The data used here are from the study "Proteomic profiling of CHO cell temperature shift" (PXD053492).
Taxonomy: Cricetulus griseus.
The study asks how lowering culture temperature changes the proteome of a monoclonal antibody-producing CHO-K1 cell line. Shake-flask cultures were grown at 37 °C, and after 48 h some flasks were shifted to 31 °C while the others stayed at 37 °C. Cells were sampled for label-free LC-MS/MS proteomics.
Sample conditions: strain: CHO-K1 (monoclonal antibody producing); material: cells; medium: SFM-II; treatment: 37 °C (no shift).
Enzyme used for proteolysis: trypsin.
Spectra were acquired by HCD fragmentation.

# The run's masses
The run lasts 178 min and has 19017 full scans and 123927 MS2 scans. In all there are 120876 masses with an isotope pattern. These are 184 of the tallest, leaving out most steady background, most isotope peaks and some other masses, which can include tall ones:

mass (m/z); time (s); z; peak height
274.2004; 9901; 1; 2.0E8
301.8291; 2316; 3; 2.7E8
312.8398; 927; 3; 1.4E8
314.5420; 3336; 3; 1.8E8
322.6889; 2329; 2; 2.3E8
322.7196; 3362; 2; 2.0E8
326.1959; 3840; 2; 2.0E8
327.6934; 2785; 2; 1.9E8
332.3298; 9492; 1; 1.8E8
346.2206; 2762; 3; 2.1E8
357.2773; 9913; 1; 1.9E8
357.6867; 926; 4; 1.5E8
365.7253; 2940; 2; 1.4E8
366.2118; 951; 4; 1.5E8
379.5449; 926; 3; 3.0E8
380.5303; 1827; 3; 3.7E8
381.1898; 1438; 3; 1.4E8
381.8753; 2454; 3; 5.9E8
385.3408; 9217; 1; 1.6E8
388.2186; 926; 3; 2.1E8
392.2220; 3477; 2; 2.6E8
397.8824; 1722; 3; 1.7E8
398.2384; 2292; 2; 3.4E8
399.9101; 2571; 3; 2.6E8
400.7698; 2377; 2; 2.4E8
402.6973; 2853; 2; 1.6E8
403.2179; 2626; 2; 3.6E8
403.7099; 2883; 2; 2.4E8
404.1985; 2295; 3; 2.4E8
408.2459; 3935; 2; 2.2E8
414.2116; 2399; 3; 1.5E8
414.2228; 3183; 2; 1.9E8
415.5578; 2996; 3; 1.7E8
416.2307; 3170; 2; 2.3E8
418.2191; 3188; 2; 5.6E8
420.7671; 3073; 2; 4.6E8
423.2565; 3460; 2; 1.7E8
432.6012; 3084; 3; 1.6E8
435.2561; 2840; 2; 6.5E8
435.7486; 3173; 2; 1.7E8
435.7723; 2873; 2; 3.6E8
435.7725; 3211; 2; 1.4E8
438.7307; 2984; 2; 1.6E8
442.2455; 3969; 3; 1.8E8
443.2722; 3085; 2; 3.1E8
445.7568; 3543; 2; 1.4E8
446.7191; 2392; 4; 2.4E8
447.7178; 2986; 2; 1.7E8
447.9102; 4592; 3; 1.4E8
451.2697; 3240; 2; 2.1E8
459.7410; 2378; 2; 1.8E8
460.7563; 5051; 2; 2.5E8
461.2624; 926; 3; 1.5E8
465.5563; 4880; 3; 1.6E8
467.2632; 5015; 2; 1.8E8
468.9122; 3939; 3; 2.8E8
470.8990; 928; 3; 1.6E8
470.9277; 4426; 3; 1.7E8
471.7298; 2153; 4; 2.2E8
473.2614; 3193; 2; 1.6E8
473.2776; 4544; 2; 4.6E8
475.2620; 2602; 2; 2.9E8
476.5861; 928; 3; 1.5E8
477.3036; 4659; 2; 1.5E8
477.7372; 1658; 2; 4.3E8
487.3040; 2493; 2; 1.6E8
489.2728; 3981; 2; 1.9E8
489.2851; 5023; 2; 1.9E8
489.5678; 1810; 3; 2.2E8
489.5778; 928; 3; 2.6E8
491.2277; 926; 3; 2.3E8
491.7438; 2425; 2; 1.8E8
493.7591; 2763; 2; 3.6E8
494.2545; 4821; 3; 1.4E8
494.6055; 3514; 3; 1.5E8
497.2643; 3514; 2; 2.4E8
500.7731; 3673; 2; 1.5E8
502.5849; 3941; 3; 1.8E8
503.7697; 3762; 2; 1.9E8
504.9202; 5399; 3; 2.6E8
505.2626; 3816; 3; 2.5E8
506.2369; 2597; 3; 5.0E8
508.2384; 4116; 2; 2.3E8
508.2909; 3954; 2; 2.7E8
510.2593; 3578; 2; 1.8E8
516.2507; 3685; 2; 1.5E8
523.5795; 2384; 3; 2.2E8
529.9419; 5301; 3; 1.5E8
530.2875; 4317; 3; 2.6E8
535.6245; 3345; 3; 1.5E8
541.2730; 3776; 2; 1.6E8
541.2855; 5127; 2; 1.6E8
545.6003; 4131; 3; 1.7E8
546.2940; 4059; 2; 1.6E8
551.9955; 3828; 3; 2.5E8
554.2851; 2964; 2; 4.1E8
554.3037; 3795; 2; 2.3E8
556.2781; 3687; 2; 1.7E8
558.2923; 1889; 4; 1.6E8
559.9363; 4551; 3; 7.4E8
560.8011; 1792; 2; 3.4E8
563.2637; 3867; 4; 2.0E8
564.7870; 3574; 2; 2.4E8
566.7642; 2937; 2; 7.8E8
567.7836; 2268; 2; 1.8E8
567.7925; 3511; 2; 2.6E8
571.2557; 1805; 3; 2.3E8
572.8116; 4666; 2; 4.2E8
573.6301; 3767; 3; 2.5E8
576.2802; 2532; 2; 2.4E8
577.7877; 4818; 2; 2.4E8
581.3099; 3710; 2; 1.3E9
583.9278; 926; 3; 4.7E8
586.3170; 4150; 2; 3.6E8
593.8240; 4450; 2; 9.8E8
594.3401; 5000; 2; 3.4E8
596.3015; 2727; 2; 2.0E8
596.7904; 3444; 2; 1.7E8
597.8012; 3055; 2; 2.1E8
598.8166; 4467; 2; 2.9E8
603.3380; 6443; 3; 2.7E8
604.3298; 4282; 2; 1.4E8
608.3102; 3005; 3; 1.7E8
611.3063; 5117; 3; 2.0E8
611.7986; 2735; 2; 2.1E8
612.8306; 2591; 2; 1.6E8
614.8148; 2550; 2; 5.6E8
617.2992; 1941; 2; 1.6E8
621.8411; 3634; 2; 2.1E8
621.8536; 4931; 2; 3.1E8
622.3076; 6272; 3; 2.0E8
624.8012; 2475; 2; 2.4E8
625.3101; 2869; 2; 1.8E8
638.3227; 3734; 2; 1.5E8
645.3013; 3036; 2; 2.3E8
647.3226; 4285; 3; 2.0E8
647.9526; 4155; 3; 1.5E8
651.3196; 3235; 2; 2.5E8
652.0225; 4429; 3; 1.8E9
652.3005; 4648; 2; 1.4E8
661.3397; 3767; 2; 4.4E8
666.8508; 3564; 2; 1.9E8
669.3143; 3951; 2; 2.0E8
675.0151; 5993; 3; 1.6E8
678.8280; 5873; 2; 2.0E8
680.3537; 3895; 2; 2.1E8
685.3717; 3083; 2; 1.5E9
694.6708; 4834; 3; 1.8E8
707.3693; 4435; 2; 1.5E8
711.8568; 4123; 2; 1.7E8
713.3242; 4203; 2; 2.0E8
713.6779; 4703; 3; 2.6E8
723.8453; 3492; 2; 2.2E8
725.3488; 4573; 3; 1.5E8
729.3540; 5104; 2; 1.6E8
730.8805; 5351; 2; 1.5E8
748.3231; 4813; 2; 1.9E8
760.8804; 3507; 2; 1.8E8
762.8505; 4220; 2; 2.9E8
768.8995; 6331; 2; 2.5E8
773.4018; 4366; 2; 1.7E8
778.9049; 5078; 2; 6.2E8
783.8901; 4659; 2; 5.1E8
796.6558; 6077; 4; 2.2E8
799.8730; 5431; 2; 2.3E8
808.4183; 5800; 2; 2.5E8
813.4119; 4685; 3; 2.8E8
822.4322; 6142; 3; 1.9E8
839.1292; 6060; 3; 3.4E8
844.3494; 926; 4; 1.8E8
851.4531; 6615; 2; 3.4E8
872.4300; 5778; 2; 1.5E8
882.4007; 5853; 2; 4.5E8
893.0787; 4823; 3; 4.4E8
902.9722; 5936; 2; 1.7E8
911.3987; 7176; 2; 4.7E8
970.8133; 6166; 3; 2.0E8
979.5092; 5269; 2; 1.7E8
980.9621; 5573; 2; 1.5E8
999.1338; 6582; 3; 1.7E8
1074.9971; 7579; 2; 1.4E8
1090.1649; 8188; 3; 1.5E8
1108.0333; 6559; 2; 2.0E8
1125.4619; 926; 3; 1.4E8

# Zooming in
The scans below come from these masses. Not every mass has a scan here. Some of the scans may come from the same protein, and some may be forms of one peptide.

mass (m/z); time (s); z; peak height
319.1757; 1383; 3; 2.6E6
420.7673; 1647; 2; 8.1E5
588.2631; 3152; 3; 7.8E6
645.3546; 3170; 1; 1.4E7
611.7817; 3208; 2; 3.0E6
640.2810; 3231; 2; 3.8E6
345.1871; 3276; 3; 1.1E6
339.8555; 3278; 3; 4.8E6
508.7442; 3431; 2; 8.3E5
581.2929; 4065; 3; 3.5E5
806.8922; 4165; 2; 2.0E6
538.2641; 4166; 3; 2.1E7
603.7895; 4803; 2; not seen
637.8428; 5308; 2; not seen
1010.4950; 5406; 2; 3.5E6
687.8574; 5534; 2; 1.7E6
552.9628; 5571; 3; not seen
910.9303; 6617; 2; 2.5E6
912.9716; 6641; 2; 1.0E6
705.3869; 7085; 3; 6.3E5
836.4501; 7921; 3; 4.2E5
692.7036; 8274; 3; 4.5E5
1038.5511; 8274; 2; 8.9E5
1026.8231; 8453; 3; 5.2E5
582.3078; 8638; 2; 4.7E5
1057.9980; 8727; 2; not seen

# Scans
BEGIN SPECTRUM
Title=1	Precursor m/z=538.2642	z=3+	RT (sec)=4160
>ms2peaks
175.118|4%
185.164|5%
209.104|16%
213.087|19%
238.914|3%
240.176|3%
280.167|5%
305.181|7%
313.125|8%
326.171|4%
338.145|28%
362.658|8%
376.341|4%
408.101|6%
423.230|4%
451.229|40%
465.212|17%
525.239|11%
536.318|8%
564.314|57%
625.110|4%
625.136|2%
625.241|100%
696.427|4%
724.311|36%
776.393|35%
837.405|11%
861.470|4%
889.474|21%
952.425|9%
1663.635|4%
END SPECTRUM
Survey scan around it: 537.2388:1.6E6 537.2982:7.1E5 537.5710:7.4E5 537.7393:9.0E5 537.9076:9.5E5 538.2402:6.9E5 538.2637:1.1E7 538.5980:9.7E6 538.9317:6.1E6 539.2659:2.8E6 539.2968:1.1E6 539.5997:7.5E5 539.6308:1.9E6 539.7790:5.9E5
Candidates:
* AHEILPDLVC[Carbamidomethyl]C[Carbamidomethyl]SAK, probability 99%
From: T-complex protein 1 subunit theta (Cct8, A0A8C2QC84)
Peak annotations: 209.104 (b2); 213.087 (int. PD); 305.181 (y3); 313.125 (y5²⁺); 326.171 (int. LPD); 338.145 (b3); 362.658 (y6²⁺); 408.101 (int. C[Carbamidomethyl]C[Carbamidomethyl]S); 451.229 (b4); 465.212 (y4); 525.239 (y9²⁺); 536.318 (a5); 564.314 (b5); 625.241 (y5); 724.311 (y6); 776.393 (b7); 837.405 (y7); 889.474 (b8); 952.425 (y8)

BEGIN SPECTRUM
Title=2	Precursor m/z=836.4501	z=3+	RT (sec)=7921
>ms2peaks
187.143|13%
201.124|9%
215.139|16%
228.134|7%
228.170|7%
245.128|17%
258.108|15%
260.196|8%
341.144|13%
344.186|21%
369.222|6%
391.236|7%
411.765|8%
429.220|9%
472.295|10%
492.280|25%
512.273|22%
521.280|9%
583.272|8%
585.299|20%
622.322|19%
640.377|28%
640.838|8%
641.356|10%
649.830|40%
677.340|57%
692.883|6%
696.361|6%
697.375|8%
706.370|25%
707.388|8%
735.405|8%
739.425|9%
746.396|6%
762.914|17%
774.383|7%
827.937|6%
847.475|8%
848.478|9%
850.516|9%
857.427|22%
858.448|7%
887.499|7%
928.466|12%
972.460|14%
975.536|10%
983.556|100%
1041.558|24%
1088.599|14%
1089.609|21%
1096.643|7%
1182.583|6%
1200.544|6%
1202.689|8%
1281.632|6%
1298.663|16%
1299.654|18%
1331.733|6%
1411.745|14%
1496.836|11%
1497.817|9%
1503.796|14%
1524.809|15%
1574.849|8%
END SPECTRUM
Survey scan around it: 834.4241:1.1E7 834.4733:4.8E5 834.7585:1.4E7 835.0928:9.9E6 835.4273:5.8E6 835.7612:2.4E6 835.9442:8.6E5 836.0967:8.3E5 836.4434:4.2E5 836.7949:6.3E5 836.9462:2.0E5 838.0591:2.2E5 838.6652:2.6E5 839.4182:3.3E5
Candidates:
* LREFMPPGLQELIPFVKPAPID, probability 90%
From: Serine--tRNA ligase, cytoplasmic (SARS1, P26636)
Peak annotations: 228.170 (int. VK); 245.128 (int. PF); 258.108 (int. QE); 344.186 (y3); 492.280 (y9²⁺); 512.273 (y5); 521.280 (b9²⁺); 622.322 (int. PPGLQE); 640.377 (y6); 640.838 (b11-H2O²⁺); 649.830 (b11²⁺); 677.340 (b5); 697.375 (b12-H2O²⁺); 706.370 (b12²⁺); 739.425 (y7); 746.396 (a6); 762.914 (b13²⁺); 774.383 (b6); 928.466 (b8); 983.556 (y9); 1041.558 (b9); 1096.643 (y10); 1281.632 (b11-NH3); 1298.663 (b11); 1411.745 (b12); 1496.836 (a13); 1524.809 (b13)

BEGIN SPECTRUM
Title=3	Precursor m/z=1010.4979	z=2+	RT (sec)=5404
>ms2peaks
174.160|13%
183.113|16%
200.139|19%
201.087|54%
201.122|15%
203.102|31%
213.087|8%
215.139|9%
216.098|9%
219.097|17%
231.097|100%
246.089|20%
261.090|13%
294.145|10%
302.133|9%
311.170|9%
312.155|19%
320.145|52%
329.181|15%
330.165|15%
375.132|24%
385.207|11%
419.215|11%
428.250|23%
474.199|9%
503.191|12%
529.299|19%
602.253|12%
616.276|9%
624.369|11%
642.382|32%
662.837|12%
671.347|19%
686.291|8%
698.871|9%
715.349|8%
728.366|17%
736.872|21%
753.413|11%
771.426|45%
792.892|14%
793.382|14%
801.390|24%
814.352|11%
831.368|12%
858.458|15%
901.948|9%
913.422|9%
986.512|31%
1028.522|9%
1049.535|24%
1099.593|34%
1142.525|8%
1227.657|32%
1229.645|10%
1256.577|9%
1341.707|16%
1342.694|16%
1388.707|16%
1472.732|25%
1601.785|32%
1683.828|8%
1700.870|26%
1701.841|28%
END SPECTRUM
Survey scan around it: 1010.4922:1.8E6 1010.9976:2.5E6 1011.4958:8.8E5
Candidates:
* AKEVTLESQLQNMEVTEA, probability 99%
From: Serine--tRNA ligase, cytoplasmic (SARS1, P26636)
Peak annotations: 183.113 (b2-NH3); 200.139 (b2); 201.087 (y2-H2O); 201.122 (int. VT); 203.102 (int. TE-CO); 213.087 (int. TE-H2O); 215.139 (int. TL); 216.098 (int. SQ); 219.097 (y2); 231.097 (int. TE); 246.089 (int. NM); 261.090 (int. ME); 302.133 (y3-H2O); 311.170 (b3-H2O); 312.155 (b3-NH3); 320.145 (y3); 329.181 (b3); 330.165 (int. EVT); 375.132 (int. NME); 419.215 (y4); 428.250 (b4); 474.199 (int. NMEV); 503.191 (int. QNME); 529.299 (b5); 624.369 (b6-H2O); 642.382 (b6); 662.837 (b12-NH3²⁺); 671.347 (b12²⁺); 728.366 (b13-NH3²⁺); 736.872 (b13²⁺); 753.413 (b7-H2O); 771.426 (b7); 792.892 (b14-NH3²⁺); 801.390 (b14²⁺); 858.458 (b8); 986.512 (b9); 1099.593 (b10); 1227.657 (b11); 1341.707 (b12); 1472.732 (b13); 1601.785 (b14); 1683.828 (b15-NH3); 1700.870 (b15)

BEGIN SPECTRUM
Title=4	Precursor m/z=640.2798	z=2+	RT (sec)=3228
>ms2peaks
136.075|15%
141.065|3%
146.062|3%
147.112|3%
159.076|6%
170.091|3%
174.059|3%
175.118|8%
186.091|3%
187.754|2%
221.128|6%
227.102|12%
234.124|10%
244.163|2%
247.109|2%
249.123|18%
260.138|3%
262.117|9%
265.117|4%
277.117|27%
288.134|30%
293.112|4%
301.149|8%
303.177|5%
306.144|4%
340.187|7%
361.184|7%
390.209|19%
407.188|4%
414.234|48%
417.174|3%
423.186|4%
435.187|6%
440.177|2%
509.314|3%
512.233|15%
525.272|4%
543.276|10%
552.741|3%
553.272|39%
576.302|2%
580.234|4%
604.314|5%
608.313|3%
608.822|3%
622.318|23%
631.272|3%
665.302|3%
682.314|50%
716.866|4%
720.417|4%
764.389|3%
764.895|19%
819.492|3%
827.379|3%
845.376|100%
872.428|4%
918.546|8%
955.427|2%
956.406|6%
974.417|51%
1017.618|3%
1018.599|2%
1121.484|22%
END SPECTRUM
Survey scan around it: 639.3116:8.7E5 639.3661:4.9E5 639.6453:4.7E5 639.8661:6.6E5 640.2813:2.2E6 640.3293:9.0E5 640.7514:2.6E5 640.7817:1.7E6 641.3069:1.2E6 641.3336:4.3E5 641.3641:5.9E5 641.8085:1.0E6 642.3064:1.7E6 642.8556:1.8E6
Candidates:
* GTFEYEYSQR, probability 99%
From: Splicing factor proline/glutamine rich (polypyrimidine tract binding protein associated) (Sfpq, A0A8C2LX33)
Peak annotations: 136.075 (immonium Y); 141.065 (b2-H2O); 159.076 (b2); 175.118 (y1); 221.128 (int. TF-CO); 249.123 (int. TF); 265.117 (int. EY-CO); 277.117 (int. FE); 288.134 (b3-H2O); 293.112 (int. EY); 303.177 (y2); 306.144 (b3); 390.209 (y3); 407.188 (a4); 417.174 (b4-H2O); 423.186 (y6²⁺); 435.187 (b4); 440.177 (int. FEY); 553.272 (y4); 580.234 (b5-H2O); 631.272 (p-H2O²⁺); 682.314 (y5); 845.376 (y6); 956.406 (y7-H2O); 974.417 (y7); 1121.484 (y8)

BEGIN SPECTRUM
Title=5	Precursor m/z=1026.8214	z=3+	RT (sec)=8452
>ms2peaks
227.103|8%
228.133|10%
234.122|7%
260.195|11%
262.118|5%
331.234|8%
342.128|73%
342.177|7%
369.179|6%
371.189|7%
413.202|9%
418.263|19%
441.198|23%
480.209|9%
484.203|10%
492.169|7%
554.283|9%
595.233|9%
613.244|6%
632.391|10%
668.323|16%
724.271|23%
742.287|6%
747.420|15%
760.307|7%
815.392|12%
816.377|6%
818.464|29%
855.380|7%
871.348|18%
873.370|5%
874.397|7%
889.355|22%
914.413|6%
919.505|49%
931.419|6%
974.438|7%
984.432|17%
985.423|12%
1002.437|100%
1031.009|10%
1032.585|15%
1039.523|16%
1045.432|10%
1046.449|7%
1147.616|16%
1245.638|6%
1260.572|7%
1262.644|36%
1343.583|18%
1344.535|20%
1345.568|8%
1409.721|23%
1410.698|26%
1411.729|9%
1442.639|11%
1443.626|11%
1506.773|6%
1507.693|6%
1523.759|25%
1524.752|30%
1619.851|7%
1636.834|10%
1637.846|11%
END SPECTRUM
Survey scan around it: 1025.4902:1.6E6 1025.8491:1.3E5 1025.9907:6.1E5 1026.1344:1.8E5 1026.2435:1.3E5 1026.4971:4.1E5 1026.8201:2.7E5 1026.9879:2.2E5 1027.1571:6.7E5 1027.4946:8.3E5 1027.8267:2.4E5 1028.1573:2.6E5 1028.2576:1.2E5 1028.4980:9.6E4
Candidates:
* EPVGDDEFIPEDVLNFDDLTADTLSALK, probability 99%
From: Serine--tRNA ligase, cytoplasmic (SARS1, P26636)
Peak annotations: 227.103 (b2); 228.133 (int. LN); 234.122 (int. NF-CO); 260.195 (y2); 262.118 (int. NF); 331.234 (y3); 342.128 (int. PED); 369.179 (int. PVGD); 418.263 (y4); 441.198 (int. PEDV); 480.209 (b5-H2O); 484.203 (int. PVGDD); 492.169 (int. NFDD); 554.283 (int. PEDVL); 595.233 (b6-H2O); 613.244 (b6); 632.391 (y6); 668.323 (int. PEDVLN); 724.271 (b7-H2O); 742.287 (b7); 747.420 (y7); 818.464 (y8); 871.348 (b8-H2O); 889.355 (b8); 919.505 (y9); 974.438 (a9); 984.432 (b9-H2O); 1002.437 (b9); 1032.585 (y10); 1147.616 (y11); 1245.638 (y12-NH3); 1262.644 (y12); 1343.583 (b12); 1409.721 (y13); 1442.639 (b13); 1523.759 (y14); 1524.752 (y14 13C); 1636.834 (y15); 1637.846 (y15 13C)

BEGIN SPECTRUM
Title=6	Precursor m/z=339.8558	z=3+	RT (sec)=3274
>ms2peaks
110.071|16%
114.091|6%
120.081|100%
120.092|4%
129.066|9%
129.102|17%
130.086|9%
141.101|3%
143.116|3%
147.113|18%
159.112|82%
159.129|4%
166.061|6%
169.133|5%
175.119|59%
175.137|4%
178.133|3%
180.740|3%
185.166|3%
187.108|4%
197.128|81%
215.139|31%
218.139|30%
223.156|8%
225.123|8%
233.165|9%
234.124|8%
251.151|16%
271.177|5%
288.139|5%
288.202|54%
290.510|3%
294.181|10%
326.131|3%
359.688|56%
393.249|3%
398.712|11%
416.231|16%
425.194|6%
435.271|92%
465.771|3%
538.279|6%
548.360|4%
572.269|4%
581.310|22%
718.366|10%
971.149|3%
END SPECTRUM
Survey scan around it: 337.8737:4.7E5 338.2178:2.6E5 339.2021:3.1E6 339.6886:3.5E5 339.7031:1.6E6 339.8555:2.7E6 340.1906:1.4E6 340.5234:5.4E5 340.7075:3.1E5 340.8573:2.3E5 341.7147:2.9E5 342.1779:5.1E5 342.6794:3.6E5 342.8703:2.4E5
Candidates:
* SVLHGMVFK, probability 99%
From: T-complex protein 1 subunit theta (Cct8, A0A8C2QC84)
Peak annotations: 110.071 (immonium H); 120.081 (immonium F); 129.102 (y1-H2O); 130.086 (y1-NH3); 147.113 (y1); 159.112 (a2); 187.108 (b2); 197.128 (y3²⁺); 223.156 (int. LH-CO); 251.151 (int. LH); 288.139 (int. GMV); 294.181 (y2); 359.688 (y6²⁺); 393.249 (y3); 416.231 (y7²⁺); 425.194 (int. HGMV); 581.310 (y5); 718.366 (y6)

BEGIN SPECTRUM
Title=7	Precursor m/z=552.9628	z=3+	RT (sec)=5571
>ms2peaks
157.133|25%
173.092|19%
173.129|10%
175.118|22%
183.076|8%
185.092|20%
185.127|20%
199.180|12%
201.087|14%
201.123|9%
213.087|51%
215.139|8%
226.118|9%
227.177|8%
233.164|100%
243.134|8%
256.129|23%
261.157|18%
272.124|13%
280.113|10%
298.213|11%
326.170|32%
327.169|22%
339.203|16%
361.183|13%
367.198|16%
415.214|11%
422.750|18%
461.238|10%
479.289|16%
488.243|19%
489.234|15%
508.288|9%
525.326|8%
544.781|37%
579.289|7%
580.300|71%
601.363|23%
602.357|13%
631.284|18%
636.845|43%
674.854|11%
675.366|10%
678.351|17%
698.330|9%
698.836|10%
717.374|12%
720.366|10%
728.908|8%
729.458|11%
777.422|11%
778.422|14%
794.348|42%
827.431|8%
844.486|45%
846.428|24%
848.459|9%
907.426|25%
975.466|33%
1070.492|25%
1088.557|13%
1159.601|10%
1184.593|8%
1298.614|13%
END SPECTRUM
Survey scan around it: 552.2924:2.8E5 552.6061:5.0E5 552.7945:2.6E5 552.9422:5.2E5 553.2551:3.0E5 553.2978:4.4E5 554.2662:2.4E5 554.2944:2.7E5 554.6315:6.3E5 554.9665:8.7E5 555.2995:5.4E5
Candidates:
* EAALLALEEDIKADR, probability 99%
From: ATPase family gene 2 protein homolog A (Spata5, G3HTL1)
Peak annotations: 173.092 (a2); 175.118 (y1); 183.076 (b2-H2O); 201.087 (b2); 272.124 (b3); 298.213 (int. ALL); 361.183 (y3); 367.198 (b4-H2O); 415.214 (y7-NH3²⁺); 488.243 (y8²⁺); 544.781 (y9²⁺); 580.300 (y10²⁺); 602.357 (y5); 636.845 (y11²⁺); 675.366 (b13-H2O²⁺); 728.908 (y13²⁺); 846.428 (y7); 975.466 (y8); 1088.557 (y9); 1159.601 (y10)

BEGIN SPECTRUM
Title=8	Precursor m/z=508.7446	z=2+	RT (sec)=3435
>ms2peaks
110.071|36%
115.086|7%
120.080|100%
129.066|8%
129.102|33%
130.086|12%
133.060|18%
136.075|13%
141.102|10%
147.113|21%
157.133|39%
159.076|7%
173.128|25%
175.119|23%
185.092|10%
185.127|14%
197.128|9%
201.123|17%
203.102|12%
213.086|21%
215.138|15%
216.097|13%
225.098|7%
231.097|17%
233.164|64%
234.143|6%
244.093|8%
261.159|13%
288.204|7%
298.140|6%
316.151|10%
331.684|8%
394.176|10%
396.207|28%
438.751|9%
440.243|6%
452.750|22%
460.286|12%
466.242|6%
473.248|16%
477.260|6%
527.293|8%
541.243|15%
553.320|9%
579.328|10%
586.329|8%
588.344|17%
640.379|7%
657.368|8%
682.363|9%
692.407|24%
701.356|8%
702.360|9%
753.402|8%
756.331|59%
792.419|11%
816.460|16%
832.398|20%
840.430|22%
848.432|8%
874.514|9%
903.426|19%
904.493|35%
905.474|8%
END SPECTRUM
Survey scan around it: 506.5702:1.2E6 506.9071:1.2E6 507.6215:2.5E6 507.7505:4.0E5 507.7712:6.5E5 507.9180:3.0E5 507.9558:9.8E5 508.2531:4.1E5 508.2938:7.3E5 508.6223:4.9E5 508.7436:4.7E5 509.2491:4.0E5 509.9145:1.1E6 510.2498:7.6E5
Candidates:
* LFSQFC[Carbamidomethyl]SK, probability 99%
From: Protein-lysine N-trimethyltransferase SMYD5 (H671_8g19531, G3HYB5)
Peak annotations: 120.080 (immonium F); 129.102 (y1-H2O); 130.086 (y1-NH3); 147.113 (y1); 233.164 (a2); 234.143 (y2); 261.159 (b2); 394.176 (y3); 541.243 (y4); 756.331 (y6)

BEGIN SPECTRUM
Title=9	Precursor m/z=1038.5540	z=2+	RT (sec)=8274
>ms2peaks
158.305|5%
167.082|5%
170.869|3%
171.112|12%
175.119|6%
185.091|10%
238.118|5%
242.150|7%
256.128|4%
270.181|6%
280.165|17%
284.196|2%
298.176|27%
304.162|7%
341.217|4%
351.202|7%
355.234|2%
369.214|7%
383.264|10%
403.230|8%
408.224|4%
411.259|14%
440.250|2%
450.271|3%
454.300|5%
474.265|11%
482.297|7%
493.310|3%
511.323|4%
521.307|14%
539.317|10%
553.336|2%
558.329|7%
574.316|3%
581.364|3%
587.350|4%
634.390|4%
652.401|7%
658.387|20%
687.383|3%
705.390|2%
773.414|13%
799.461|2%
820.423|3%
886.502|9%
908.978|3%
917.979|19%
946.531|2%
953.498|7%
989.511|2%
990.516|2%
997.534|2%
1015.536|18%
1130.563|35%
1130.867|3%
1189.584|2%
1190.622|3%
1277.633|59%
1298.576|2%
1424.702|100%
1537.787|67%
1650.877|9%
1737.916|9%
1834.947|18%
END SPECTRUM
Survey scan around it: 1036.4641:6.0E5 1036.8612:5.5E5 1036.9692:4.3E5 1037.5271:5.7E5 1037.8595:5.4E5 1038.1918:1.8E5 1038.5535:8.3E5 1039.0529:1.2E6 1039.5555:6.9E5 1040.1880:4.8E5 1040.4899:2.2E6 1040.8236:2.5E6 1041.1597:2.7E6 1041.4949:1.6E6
Candidates:
* AVAPSIIFFDELDALAVER, probability 99%
From: ATPase family gene 2 protein homolog A (Spata5, G3HTL1)
Peak annotations: 167.082 (int. PS-H2O); 171.112 (b2); 175.119 (y1); 185.091 (int. PS); 238.118 (int. APS-H2O); 242.150 (b3); 256.128 (int. APS); 280.165 (int. PSI-H2O); 284.196 (int. LAV); 298.176 (int. PSI); 304.162 (y2); 355.234 (int. ALAV); 369.214 (int. APSI); 403.230 (y3); 408.224 (b5-H2O); 411.259 (int. PSII); 474.265 (y4); 511.323 (a6); 521.307 (b6-H2O); 539.317 (b6); 558.329 (int. PSIIF); 587.350 (y5); 634.390 (b7-H2O); 652.401 (b7); 658.387 (y6); 705.390 (int. PSIIFF); 773.414 (y7); 799.461 (b8); 886.502 (y8); 908.978 (y16-H2O²⁺); 917.979 (y16²⁺); 946.531 (b9); 953.498 (y17²⁺); 997.534 (y9-H2O); 1015.536 (y9); 1130.563 (y10); 1277.633 (y11); 1424.702 (y12); 1537.787 (y13); 1650.877 (y14); 1737.916 (y15); 1834.947 (y16)

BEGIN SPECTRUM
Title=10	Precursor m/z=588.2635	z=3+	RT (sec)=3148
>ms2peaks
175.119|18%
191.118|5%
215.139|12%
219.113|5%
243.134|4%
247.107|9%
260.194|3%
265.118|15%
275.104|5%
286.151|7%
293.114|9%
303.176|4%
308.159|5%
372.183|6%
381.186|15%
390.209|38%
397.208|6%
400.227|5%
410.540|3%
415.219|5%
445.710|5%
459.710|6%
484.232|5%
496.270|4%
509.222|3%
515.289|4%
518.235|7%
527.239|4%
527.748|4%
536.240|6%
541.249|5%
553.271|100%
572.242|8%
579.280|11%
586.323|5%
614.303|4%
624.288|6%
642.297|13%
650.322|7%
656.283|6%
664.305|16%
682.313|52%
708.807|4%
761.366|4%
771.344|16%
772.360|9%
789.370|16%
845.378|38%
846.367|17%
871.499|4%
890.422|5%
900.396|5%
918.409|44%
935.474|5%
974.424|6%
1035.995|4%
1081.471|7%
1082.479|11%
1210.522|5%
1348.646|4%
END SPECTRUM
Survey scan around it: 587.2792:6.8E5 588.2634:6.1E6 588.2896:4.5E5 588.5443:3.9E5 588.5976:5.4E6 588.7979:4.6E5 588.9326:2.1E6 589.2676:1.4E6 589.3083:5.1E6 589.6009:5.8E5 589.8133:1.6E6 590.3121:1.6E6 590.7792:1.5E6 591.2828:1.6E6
Against scan 4, the neutral mass is about 483.22 Da heavier. The peaks in common include that scan's y1, y2, y3, y4, y5, y6 and y7. Moved by the same mass: scan 4's b2 to 642.297 (b6 here), b3 to 789.370 (b7 here), b4 to 918.409 (b8 here).
Candidates:
* FAQHGTFEYEYSQR, probability 99%
From: Splicing factor proline/glutamine rich (polypyrimidine tract binding protein associated) (Sfpq, A0A8C2LX33)
Peak annotations: 175.119 (y1); 191.118 (a2); 219.113 (b2); 265.118 (int. EY-CO); 275.104 (int. EY-H2O); 286.151 (y2-NH3); 293.114 (int. EY); 303.176 (y2); 390.209 (y3); 459.710 (b8²⁺); 484.232 (b4); 536.240 (y4-NH3); 541.249 (b5); 553.271 (y4); 614.303 (a6); 624.288 (b6-H2O); 642.297 (b6); 664.305 (y5-H2O); 682.313 (y5); 708.807 (y11²⁺); 761.366 (a7); 771.344 (b7-H2O); 789.370 (b7); 845.378 (y6); 900.396 (b8-H2O); 918.409 (b8); 974.424 (y7); 1081.471 (b9); 1210.522 (b10)

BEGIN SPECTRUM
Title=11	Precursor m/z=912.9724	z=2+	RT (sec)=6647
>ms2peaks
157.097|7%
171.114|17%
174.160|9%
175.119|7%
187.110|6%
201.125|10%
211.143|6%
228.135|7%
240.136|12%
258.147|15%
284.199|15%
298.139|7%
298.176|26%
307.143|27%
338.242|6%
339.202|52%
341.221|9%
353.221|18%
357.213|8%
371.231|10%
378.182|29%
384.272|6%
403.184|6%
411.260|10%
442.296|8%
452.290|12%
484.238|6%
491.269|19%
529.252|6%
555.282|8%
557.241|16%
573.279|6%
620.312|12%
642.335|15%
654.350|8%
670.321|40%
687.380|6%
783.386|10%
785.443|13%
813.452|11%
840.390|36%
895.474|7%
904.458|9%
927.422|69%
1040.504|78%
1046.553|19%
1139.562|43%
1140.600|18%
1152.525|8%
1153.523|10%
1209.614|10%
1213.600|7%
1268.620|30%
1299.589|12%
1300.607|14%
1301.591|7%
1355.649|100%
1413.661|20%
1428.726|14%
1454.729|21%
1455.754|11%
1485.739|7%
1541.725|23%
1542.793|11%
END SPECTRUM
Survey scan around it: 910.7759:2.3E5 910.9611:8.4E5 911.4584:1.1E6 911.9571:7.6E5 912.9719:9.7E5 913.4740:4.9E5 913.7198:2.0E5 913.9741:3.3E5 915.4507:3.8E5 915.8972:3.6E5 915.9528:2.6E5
Candidates:
* IGLSVSEVISGYEIAC[Carbamidomethyl]K, probability 99%
From: T-complex protein 1 subunit theta (Cct8, A0A8C2QC84)
Peak annotations: 171.114 (b2); 187.110 (int. SV); 201.125 (int. LS); 240.136 (int. GLS-H2O); 258.147 (int. GLS); 284.199 (b3); 307.143 (y2); 353.221 (b4-H2O); 357.213 (int. GLSV); 371.231 (b4); 378.182 (y3); 403.184 (int. SVSE); 452.290 (b5-H2O); 491.269 (y4); 620.312 (y5); 783.386 (y6); 785.443 (b8); 840.390 (y7); 904.458 (p-NH3²⁺); 927.422 (y8); 1040.504 (y9); 1139.562 (y10); 1268.620 (y11); 1355.649 (y12); 1454.729 (y13); 1541.725 (y14)

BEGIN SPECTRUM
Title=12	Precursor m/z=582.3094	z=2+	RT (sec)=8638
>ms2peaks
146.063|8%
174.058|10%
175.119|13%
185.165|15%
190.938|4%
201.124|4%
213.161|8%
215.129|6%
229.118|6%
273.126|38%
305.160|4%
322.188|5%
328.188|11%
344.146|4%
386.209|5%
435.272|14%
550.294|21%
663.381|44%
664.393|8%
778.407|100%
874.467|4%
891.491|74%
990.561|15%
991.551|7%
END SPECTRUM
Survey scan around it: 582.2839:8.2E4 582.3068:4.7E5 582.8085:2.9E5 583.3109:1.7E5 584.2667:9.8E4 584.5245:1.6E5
Candidates:
* [Acetyl]-MVLDLDLFR, probability 99%
From: Serine--tRNA ligase, cytoplasmic (SARS1, P26636)
Peak annotations: 146.063 (a1); 174.058 (b1); 175.119 (y1); 185.165 (int. VL-CO); 201.124 (int. LD-CO); 213.161 (int. VL); 229.118 (int. LD); 273.126 (b2); 305.160 (y2-NH3); 322.188 (y2); 328.188 (int. VLD); 344.146 (int. DLD); 386.209 (b3); 435.272 (y3); 550.294 (y4); 663.381 (y5); 778.407 (y6); 874.467 (y7-NH3); 891.491 (y7); 990.561 (y8)

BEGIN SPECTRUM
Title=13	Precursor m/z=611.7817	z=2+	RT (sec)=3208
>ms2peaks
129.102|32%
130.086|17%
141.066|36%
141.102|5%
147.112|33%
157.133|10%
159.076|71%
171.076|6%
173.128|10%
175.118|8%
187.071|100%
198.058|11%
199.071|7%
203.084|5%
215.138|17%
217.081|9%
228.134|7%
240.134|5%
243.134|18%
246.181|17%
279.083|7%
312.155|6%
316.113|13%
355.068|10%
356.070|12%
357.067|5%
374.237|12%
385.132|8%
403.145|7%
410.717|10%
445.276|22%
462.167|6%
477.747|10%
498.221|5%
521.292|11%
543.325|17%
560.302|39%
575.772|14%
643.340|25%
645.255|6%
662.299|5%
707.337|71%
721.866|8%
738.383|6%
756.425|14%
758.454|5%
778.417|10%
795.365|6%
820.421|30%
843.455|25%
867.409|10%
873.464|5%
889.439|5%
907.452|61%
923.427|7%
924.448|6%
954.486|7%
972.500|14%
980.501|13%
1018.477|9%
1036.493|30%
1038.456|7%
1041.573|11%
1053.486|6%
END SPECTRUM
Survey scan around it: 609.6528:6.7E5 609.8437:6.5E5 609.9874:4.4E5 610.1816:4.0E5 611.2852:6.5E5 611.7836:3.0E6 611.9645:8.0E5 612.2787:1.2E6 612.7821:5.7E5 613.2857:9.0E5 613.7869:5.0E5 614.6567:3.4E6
Candidates:
* GEESLM[Oxidation]DAQVK, probability 99%
From: T-complex protein 1 subunit theta (Cct8, A0A8C2QC84)
Peak annotations: 129.102 (y1-H2O); 130.086 (y1-NH3); 147.112 (y1); 159.076 (a2); 187.071 (b2); 199.071 (int. ES-H2O); 217.081 (int. ES); 228.134 (int. QV); 246.181 (y2); 316.113 (b3); 374.237 (y3); 385.132 (b4-H2O); 403.145 (b4); 410.717 (y7²⁺); 445.276 (y4); 462.167 (int. M[Oxidation]DAQ); 498.221 (b5-H2O); 560.302 (y5); 643.340 (y6-CH4SO); 645.255 (b6-H2O); 707.337 (y6); 756.425 (y7-CH4SO); 820.421 (y7); 843.455 (y8-CH4SO); 889.439 (y8-H2O); 907.452 (y8); 972.500 (y9-CH4SO); 1018.477 (y9-H2O); 1036.493 (y9)

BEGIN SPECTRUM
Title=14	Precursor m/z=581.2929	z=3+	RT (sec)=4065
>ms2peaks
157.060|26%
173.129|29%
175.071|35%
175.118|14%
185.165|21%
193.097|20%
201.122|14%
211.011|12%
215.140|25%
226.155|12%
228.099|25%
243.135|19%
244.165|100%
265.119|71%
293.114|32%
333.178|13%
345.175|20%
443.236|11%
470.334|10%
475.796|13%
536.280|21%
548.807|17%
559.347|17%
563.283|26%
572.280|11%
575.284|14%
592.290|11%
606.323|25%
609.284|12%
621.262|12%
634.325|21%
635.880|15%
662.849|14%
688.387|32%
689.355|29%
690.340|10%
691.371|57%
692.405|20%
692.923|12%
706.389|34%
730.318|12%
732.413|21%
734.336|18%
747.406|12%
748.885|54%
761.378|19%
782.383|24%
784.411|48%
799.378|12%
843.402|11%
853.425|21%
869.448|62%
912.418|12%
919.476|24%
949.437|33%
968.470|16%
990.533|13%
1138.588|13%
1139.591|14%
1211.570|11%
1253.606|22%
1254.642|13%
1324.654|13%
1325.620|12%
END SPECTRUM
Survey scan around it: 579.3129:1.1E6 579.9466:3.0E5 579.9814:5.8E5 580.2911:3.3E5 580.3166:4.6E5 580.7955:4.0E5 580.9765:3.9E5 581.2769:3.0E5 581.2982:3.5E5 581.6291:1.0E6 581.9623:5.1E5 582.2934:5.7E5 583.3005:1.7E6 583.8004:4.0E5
Candidates:
* SSADGLDSGRGPGDLLPK, probability 90%
From: Elongin-A (Rpl11, A0A8C2MP66)
Peak annotations: 157.060 (b2-H2O); 175.071 (b2); 226.155 (y2-H2O); 228.099 (b3-H2O); 244.165 (y2); 470.334 (y4); 548.807 (y11²⁺); 575.284 (p-H2O³⁺); 606.323 (y12²⁺); 691.371 (y14²⁺); 748.885 (y15²⁺); 784.411 (y16²⁺)

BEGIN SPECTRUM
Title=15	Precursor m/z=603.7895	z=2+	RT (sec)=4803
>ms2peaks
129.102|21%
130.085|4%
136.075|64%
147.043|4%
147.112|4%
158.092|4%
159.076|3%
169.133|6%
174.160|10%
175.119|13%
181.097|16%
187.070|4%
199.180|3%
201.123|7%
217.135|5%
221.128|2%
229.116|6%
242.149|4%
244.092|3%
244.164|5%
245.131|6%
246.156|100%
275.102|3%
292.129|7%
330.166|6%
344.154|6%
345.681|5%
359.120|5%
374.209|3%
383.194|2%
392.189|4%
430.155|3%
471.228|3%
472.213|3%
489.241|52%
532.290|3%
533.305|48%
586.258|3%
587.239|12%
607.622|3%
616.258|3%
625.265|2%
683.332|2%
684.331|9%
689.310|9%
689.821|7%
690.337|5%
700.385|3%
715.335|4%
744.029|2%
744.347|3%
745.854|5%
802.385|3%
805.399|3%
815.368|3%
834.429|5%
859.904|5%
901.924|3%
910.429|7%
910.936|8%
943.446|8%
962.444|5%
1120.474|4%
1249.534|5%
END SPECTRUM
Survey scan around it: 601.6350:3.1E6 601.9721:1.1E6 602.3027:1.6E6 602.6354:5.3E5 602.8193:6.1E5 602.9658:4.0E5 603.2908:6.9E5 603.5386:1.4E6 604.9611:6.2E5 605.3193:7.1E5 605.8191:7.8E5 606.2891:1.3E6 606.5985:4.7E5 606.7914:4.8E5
Candidates:
* LMFMPADEPR, probability 60%
* none of these, probability 40%
From: Suppressor APC domain-containing protein 2 isoform X3 (Sapcd2, A0A9J7JSS7), if the peptide is right
Peak annotations: 158.092 (y1-NH3); 175.119 (y1); 217.135 (a2); 245.131 (b2); 684.331 (y6); 815.368 (y7); 962.444 (y8)

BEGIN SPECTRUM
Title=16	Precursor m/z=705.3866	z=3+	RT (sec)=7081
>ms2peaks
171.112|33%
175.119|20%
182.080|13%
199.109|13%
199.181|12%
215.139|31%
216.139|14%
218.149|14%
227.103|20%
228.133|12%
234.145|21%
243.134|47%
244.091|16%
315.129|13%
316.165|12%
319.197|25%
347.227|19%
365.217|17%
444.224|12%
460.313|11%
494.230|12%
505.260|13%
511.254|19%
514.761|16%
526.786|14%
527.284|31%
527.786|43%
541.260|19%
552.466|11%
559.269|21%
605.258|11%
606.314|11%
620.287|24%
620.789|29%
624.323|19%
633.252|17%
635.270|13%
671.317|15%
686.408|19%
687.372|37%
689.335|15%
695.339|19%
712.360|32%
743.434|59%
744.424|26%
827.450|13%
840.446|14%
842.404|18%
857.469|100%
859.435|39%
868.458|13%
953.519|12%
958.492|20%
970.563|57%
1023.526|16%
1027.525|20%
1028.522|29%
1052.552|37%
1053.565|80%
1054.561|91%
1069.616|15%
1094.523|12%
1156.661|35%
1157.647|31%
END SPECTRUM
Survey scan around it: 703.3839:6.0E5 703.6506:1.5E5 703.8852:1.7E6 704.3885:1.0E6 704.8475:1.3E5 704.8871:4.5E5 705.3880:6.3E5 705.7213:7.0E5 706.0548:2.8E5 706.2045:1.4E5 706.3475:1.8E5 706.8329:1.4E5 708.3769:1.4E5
Candidates:
* AVANEVGAFVSVINGPEIISK, probability 99%
From: ATPase family gene 2 protein homolog A (Spata5, G3HTL1)
Peak annotations: 171.112 (b2); 228.133 (int. VGA); 234.145 (y2); 315.129 (int. ANE); 347.227 (y3); 460.313 (y4); 686.408 (y6); 695.339 (b8-NH3); 712.360 (b8); 743.434 (y7); 840.446 (y8-NH3); 842.404 (b9-NH3); 857.469 (y8); 859.435 (b9); 953.519 (y9-NH3); 958.492 (b10); 970.563 (y9); 1027.525 (b11-H2O); 1028.522 (b11-NH3); 1069.616 (y10); 1156.661 (y11)

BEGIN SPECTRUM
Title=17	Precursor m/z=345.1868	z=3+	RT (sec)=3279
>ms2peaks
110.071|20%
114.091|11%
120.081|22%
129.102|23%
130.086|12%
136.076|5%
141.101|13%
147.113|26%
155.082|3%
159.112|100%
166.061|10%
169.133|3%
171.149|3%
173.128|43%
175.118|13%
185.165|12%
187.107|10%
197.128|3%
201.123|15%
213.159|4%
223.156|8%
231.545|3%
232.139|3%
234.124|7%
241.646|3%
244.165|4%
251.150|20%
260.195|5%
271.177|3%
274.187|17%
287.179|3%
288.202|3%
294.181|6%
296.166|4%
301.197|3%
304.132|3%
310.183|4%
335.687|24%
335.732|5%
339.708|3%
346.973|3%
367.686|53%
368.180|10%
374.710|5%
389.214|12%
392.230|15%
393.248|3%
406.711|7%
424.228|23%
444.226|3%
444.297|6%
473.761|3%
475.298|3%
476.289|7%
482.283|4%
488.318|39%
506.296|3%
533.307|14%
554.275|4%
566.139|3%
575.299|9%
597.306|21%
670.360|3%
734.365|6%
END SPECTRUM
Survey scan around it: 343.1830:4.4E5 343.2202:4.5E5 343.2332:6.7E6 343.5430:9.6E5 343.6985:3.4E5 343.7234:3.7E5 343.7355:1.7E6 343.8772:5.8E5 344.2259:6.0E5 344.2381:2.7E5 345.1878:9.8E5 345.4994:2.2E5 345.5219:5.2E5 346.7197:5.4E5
Against scan 6, the neutral mass is about 15.99 Da heavier. Shared peaks include scan 6's b2, y1, y2, y3 and y3²⁺. Shifted by that mass, divided by the ion's charge: scan 6's y5 to 597.306, y6 to 734.365, y6²⁺ to 367.686, y7²⁺ to 424.228.
Candidates:
* SVLHGM[Oxidation]VFK, probability 99%
From: T-complex protein 1 subunit theta (Cct8, A0A8C2QC84)
Peak annotations: 110.071 (immonium H); 120.081 (immonium F); 129.102 (y1-H2O); 130.086 (y1-NH3); 147.113 (y1); 159.112 (a2); 185.165 (int. VL-CO); 187.107 (b2); 197.128 (y3²⁺); 213.159 (int. VL); 223.156 (int. LH-CO); 251.150 (int. LH); 294.181 (y2); 304.132 (int. GM[Oxidation]V); 335.687 (y6-CH4SO²⁺); 367.686 (y6²⁺); 392.230 (y7-CH4SO²⁺); 393.248 (y3); 424.228 (y7²⁺); 444.226 (b8²⁺); 473.761 (y8²⁺); 476.289 (y4-CH4SO); 533.307 (y5-CH4SO); 597.306 (y5); 734.365 (y6)

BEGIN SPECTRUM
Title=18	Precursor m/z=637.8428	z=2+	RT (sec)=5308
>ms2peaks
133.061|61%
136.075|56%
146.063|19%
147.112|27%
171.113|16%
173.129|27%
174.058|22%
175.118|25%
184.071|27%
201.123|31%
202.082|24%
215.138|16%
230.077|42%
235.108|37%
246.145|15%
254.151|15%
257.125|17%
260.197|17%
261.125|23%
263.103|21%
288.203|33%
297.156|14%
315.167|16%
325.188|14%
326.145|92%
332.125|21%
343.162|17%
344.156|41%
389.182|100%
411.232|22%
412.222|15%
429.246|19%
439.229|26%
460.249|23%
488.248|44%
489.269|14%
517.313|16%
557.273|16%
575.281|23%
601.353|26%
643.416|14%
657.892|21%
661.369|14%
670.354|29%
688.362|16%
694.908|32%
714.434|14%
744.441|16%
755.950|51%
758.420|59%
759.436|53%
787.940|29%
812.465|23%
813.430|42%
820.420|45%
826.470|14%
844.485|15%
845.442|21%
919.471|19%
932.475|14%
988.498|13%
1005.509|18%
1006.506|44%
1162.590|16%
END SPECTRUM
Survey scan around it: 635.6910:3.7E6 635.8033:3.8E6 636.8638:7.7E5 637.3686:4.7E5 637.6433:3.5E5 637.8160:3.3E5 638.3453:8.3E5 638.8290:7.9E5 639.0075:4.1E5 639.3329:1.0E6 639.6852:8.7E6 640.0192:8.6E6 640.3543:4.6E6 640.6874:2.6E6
Candidates:
* LGVSC[Carbamidomethyl]EIIDLR, probability 90%
From: 3-methyl-2-oxobutanoate dehydrogenase (2-methylpropanoyl-transferring) (Bckdhb, A0A9J7FSM8)
Peak annotations: 171.113 (b2); 175.118 (y1); 288.203 (y2); 1005.509 (y8)

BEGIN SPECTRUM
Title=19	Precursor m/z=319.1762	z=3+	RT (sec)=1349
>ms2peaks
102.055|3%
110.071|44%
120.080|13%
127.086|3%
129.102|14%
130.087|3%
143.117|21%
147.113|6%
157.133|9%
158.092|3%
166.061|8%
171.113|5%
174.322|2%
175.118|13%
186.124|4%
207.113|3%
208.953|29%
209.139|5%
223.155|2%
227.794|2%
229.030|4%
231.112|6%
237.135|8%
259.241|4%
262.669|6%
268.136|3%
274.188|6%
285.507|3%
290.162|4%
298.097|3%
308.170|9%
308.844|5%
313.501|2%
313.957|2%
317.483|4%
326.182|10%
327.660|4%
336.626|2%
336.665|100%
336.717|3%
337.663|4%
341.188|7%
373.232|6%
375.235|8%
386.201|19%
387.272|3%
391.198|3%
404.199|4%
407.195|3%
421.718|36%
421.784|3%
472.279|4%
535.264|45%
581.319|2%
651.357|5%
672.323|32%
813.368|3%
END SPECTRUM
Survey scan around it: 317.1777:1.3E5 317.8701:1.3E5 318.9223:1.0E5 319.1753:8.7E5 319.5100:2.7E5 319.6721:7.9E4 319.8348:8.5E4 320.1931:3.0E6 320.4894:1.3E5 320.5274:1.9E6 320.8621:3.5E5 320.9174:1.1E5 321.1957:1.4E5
Candidates:
* IAVHC[Carbamidomethyl]TVR, probability 99%
From: Elongin-A (Rpl11, A0A8C2MP66)
Peak annotations: 110.071 (immonium H); 143.117 (int. AV-CO); 157.133 (a2); 158.092 (y1-NH3); 171.113 (int. AV); 175.118 (y1); 209.139 (int. VH-CO); 237.135 (int. VH); 268.136 (y4²⁺); 274.188 (y2); 298.097 (int. HC[Carbamidomethyl]); 308.170 (int. AVH); 313.501 (p-NH3³⁺); 327.660 (y5-H2O²⁺); 336.665 (y5²⁺); 375.235 (y3); 386.201 (y6²⁺); 421.718 (y7²⁺); 535.264 (y4); 672.323 (y5)

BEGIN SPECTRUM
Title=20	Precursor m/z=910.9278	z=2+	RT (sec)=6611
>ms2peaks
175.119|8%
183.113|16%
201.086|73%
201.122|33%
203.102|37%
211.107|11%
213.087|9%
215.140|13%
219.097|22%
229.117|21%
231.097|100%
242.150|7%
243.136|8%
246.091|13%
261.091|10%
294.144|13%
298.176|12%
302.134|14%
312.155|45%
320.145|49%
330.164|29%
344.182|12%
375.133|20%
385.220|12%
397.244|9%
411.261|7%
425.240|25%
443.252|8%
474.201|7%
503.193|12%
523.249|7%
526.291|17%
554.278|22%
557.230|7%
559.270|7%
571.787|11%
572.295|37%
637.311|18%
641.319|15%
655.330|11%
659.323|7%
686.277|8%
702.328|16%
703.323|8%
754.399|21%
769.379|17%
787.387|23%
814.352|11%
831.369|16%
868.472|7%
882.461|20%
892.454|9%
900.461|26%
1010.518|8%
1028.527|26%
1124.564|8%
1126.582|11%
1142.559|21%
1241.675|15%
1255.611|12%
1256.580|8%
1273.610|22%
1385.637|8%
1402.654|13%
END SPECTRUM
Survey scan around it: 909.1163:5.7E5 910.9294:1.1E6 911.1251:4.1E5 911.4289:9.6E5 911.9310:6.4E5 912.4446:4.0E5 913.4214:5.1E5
Compared with scan 3, the neutral mass is about 199.14 Da lighter. The peaks in common include scan 3's y2 and y3. Shifted by that mass: scan 3's b4 to 229.117 (b2 here), b5 to 330.164 (b3 here), b6 to 443.252 (b4 here), b7 to 572.295 (b5 here), b8 to 659.323 (b6 here).
Candidates:
* EVTLESQLQNMEVTEA, probability 99%
From: Serine--tRNA ligase, cytoplasmic (SARS1, P26636)
Peak annotations: 201.086 (y2-H2O); 201.122 (a2); 203.102 (int. TE-CO); 211.107 (b2-H2O); 213.087 (int. TE-H2O); 215.140 (int. TL); 219.097 (y2); 229.117 (b2); 231.097 (int. TE); 242.150 (int. QL); 243.136 (int. LE); 246.091 (int. NM); 261.091 (int. ME); 302.134 (y3-H2O); 312.155 (b3-H2O); 320.145 (y3); 330.164 (b3); 344.182 (int. TLE); 375.133 (int. NME); 425.240 (b4-H2O); 443.252 (b4); 474.201 (int. NMEV); 503.193 (int. QNME); 554.278 (b5-H2O); 572.295 (b5); 641.319 (b6-H2O); 659.323 (b6); 769.379 (b7-H2O); 787.387 (b7); 882.461 (b8-H2O); 900.461 (b8); 1010.518 (b9-H2O); 1028.527 (b9); 1124.564 (b10-H2O); 1142.559 (b10); 1255.611 (b11-H2O); 1256.580 (b11-NH3); 1273.610 (b11); 1385.637 (b12-NH3); 1402.654 (b12)

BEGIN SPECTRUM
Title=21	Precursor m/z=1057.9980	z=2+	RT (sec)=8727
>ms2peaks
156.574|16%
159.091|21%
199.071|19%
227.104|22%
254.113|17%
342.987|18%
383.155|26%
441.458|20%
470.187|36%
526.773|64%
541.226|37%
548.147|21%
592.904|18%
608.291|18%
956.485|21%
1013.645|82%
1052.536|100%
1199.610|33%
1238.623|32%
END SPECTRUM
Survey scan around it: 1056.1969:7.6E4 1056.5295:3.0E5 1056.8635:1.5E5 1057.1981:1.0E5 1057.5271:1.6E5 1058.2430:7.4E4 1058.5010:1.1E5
Candidates: no peptide assigned

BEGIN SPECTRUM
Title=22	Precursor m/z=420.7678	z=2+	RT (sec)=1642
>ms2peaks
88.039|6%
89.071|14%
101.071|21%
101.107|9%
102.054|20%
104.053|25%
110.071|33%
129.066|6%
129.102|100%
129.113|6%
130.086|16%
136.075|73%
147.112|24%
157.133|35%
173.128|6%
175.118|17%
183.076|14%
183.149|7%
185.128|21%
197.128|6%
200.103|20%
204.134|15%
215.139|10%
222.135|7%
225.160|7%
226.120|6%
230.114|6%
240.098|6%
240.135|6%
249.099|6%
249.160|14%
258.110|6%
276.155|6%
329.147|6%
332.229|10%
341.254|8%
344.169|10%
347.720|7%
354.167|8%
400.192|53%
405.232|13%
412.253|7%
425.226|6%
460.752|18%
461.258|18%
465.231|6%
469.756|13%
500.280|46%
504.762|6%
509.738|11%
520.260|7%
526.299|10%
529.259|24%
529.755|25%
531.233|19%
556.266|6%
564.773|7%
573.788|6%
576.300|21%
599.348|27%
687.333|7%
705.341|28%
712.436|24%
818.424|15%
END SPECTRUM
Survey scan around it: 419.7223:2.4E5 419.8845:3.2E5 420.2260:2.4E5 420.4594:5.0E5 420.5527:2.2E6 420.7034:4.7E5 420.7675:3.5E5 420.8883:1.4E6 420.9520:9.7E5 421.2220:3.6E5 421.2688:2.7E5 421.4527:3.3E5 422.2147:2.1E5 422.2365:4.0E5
Candidates:
* KLVPVER, probability 70%
* none of these, probability 30%
From: Elongin-A (Rpl11, A0A8C2MP66), if the peptide is right
Peak annotations: 101.107 (a1); 102.054 (immonium E); 129.113 (immonium R); 175.118 (y1); 225.160 (b2-NH3); 341.254 (b3); 412.253 (p-NH3²⁺); 500.280 (y4); 599.348 (y5); 712.436 (y6)
Probably mixed in: LAQELEDEKGK (3+), giving 147.112 (y1); 185.128 (b2); 204.134 (y2); 332.229 (y3); 576.300 (y5); 705.341 (y6); 818.424 (y7)

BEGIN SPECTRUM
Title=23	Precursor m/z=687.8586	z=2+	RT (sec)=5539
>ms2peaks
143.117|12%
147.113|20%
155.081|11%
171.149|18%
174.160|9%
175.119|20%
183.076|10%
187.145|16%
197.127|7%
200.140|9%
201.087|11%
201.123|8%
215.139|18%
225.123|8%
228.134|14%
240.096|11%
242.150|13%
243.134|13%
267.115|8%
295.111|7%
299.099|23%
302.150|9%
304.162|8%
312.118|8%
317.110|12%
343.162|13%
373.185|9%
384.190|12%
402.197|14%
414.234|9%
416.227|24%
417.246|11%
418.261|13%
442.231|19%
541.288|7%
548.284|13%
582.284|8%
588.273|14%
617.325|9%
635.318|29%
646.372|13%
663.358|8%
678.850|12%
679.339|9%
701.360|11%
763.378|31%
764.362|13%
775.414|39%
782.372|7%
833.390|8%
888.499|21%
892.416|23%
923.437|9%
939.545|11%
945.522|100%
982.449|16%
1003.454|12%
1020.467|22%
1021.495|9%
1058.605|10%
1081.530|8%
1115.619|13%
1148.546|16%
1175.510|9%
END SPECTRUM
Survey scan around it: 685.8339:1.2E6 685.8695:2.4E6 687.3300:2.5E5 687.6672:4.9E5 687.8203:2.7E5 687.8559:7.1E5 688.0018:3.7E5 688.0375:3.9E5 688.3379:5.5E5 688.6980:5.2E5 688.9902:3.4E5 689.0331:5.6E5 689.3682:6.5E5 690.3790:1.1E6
Candidates:
* DGSGLGLEEVTGLK, probability 99%
From: ATPase family gene 2 protein homolog A (Spata5, G3HTL1)
Peak annotations: 147.113 (y1); 228.134 (int. GLG); 299.099 (b4-H2O); 317.110 (b4); 418.261 (y4); 582.284 (b7-H2O); 646.372 (y6); 678.850 (p-H2O²⁺); 679.339 (p-NH3²⁺); 775.414 (y7); 888.499 (y8); 945.522 (y9); 1058.605 (y10); 1115.619 (y11)

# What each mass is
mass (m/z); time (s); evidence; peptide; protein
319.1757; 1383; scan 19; IAVHC[Carbamidomethyl]TVR; Rpl11
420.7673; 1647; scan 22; KLVPVER (uncertain); Rpl11, if the peptide is right
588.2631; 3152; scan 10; FAQHGTFEYEYSQR; Sfpq
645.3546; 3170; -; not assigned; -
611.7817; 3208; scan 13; GEESLM[Oxidation]DAQVK; Cct8
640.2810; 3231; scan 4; GTFEYEYSQR; Sfpq
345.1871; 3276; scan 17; SVLHGM[Oxidation]VFK; Cct8
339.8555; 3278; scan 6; SVLHGMVFK; Cct8
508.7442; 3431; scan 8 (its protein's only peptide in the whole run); LFSQFC[Carbamidomethyl]SK; Protein-lysine N-trimethyltransferase SMYD5 (G3HYB5) (rests on one peptide)
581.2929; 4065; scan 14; SSADGLDSGRGPGDLLPK; Rpl11
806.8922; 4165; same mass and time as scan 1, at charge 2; AHEILPDLVC[Carbamidomethyl]C[Carbamidomethyl]SAK; Cct8
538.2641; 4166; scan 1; AHEILPDLVC[Carbamidomethyl]C[Carbamidomethyl]SAK; Cct8
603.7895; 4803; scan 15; LMFMPADEPR (uncertain); Sapcd2, if the peptide is right
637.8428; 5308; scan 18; LGVSC[Carbamidomethyl]EIIDLR; Bckdhb
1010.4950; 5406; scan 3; AKEVTLESQLQNMEVTEA; SARS1
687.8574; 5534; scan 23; DGSGLGLEEVTGLK; Spata5
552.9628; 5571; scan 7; EAALLALEEDIKADR; Spata5
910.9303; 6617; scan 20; EVTLESQLQNMEVTEA; SARS1
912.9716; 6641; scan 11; IGLSVSEVISGYEIAC[Carbamidomethyl]K; Cct8
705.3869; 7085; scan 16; AVANEVGAFVSVINGPEIISK; Spata5
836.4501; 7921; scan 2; LREFMPPGLQELIPFVKPAPID; SARS1
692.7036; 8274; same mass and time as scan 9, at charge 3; AVAPSIIFFDELDALAVER; Spata5
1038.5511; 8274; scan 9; AVAPSIIFFDELDALAVER; Spata5
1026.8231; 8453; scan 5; EPVGDDEFIPEDVLNFDDLTADTLSALK; SARS1
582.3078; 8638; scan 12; [Acetyl]-MVLDLDLFR; SARS1
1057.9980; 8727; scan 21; not assigned; -

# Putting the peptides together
- Scans 1, 6, 11, 13 and 17: 4 peptides of T-complex protein 1 subunit theta (Cct8, A0A8C2QC84). These scans cover residues 121-137, 139-152, 216-224 and 271-281 of its 548 residues.
- Scans 2, 3, 5, 12 and 20: 5 peptides of Serine--tRNA ligase, cytoplasmic (SARS1, P26636). These scans cover residues 1-9, 72-99, 456-477 and 495-512 of its 512 residues.
- Scans 4 and 10: 2 peptides of Splicing factor proline/glutamine rich (polypyrimidine tract binding protein associated) (Sfpq, A0A8C2LX33). These scans cover residues 476-489 of its 703 residues.
- Scans 7, 9, 16 and 23: 4 peptides of ATPase family gene 2 protein homolog A (Spata5, G3HTL1). These scans cover residues 276-289, 406-426, 718-736 and 842-856 of its 893 residues.
- Scans 14 and 19: 2 peptides of Elongin-A (Rpl11, A0A8C2MP66). These scans cover residues 68-75 and 448-465 of its 882 residues. Scan 22 may belong here too.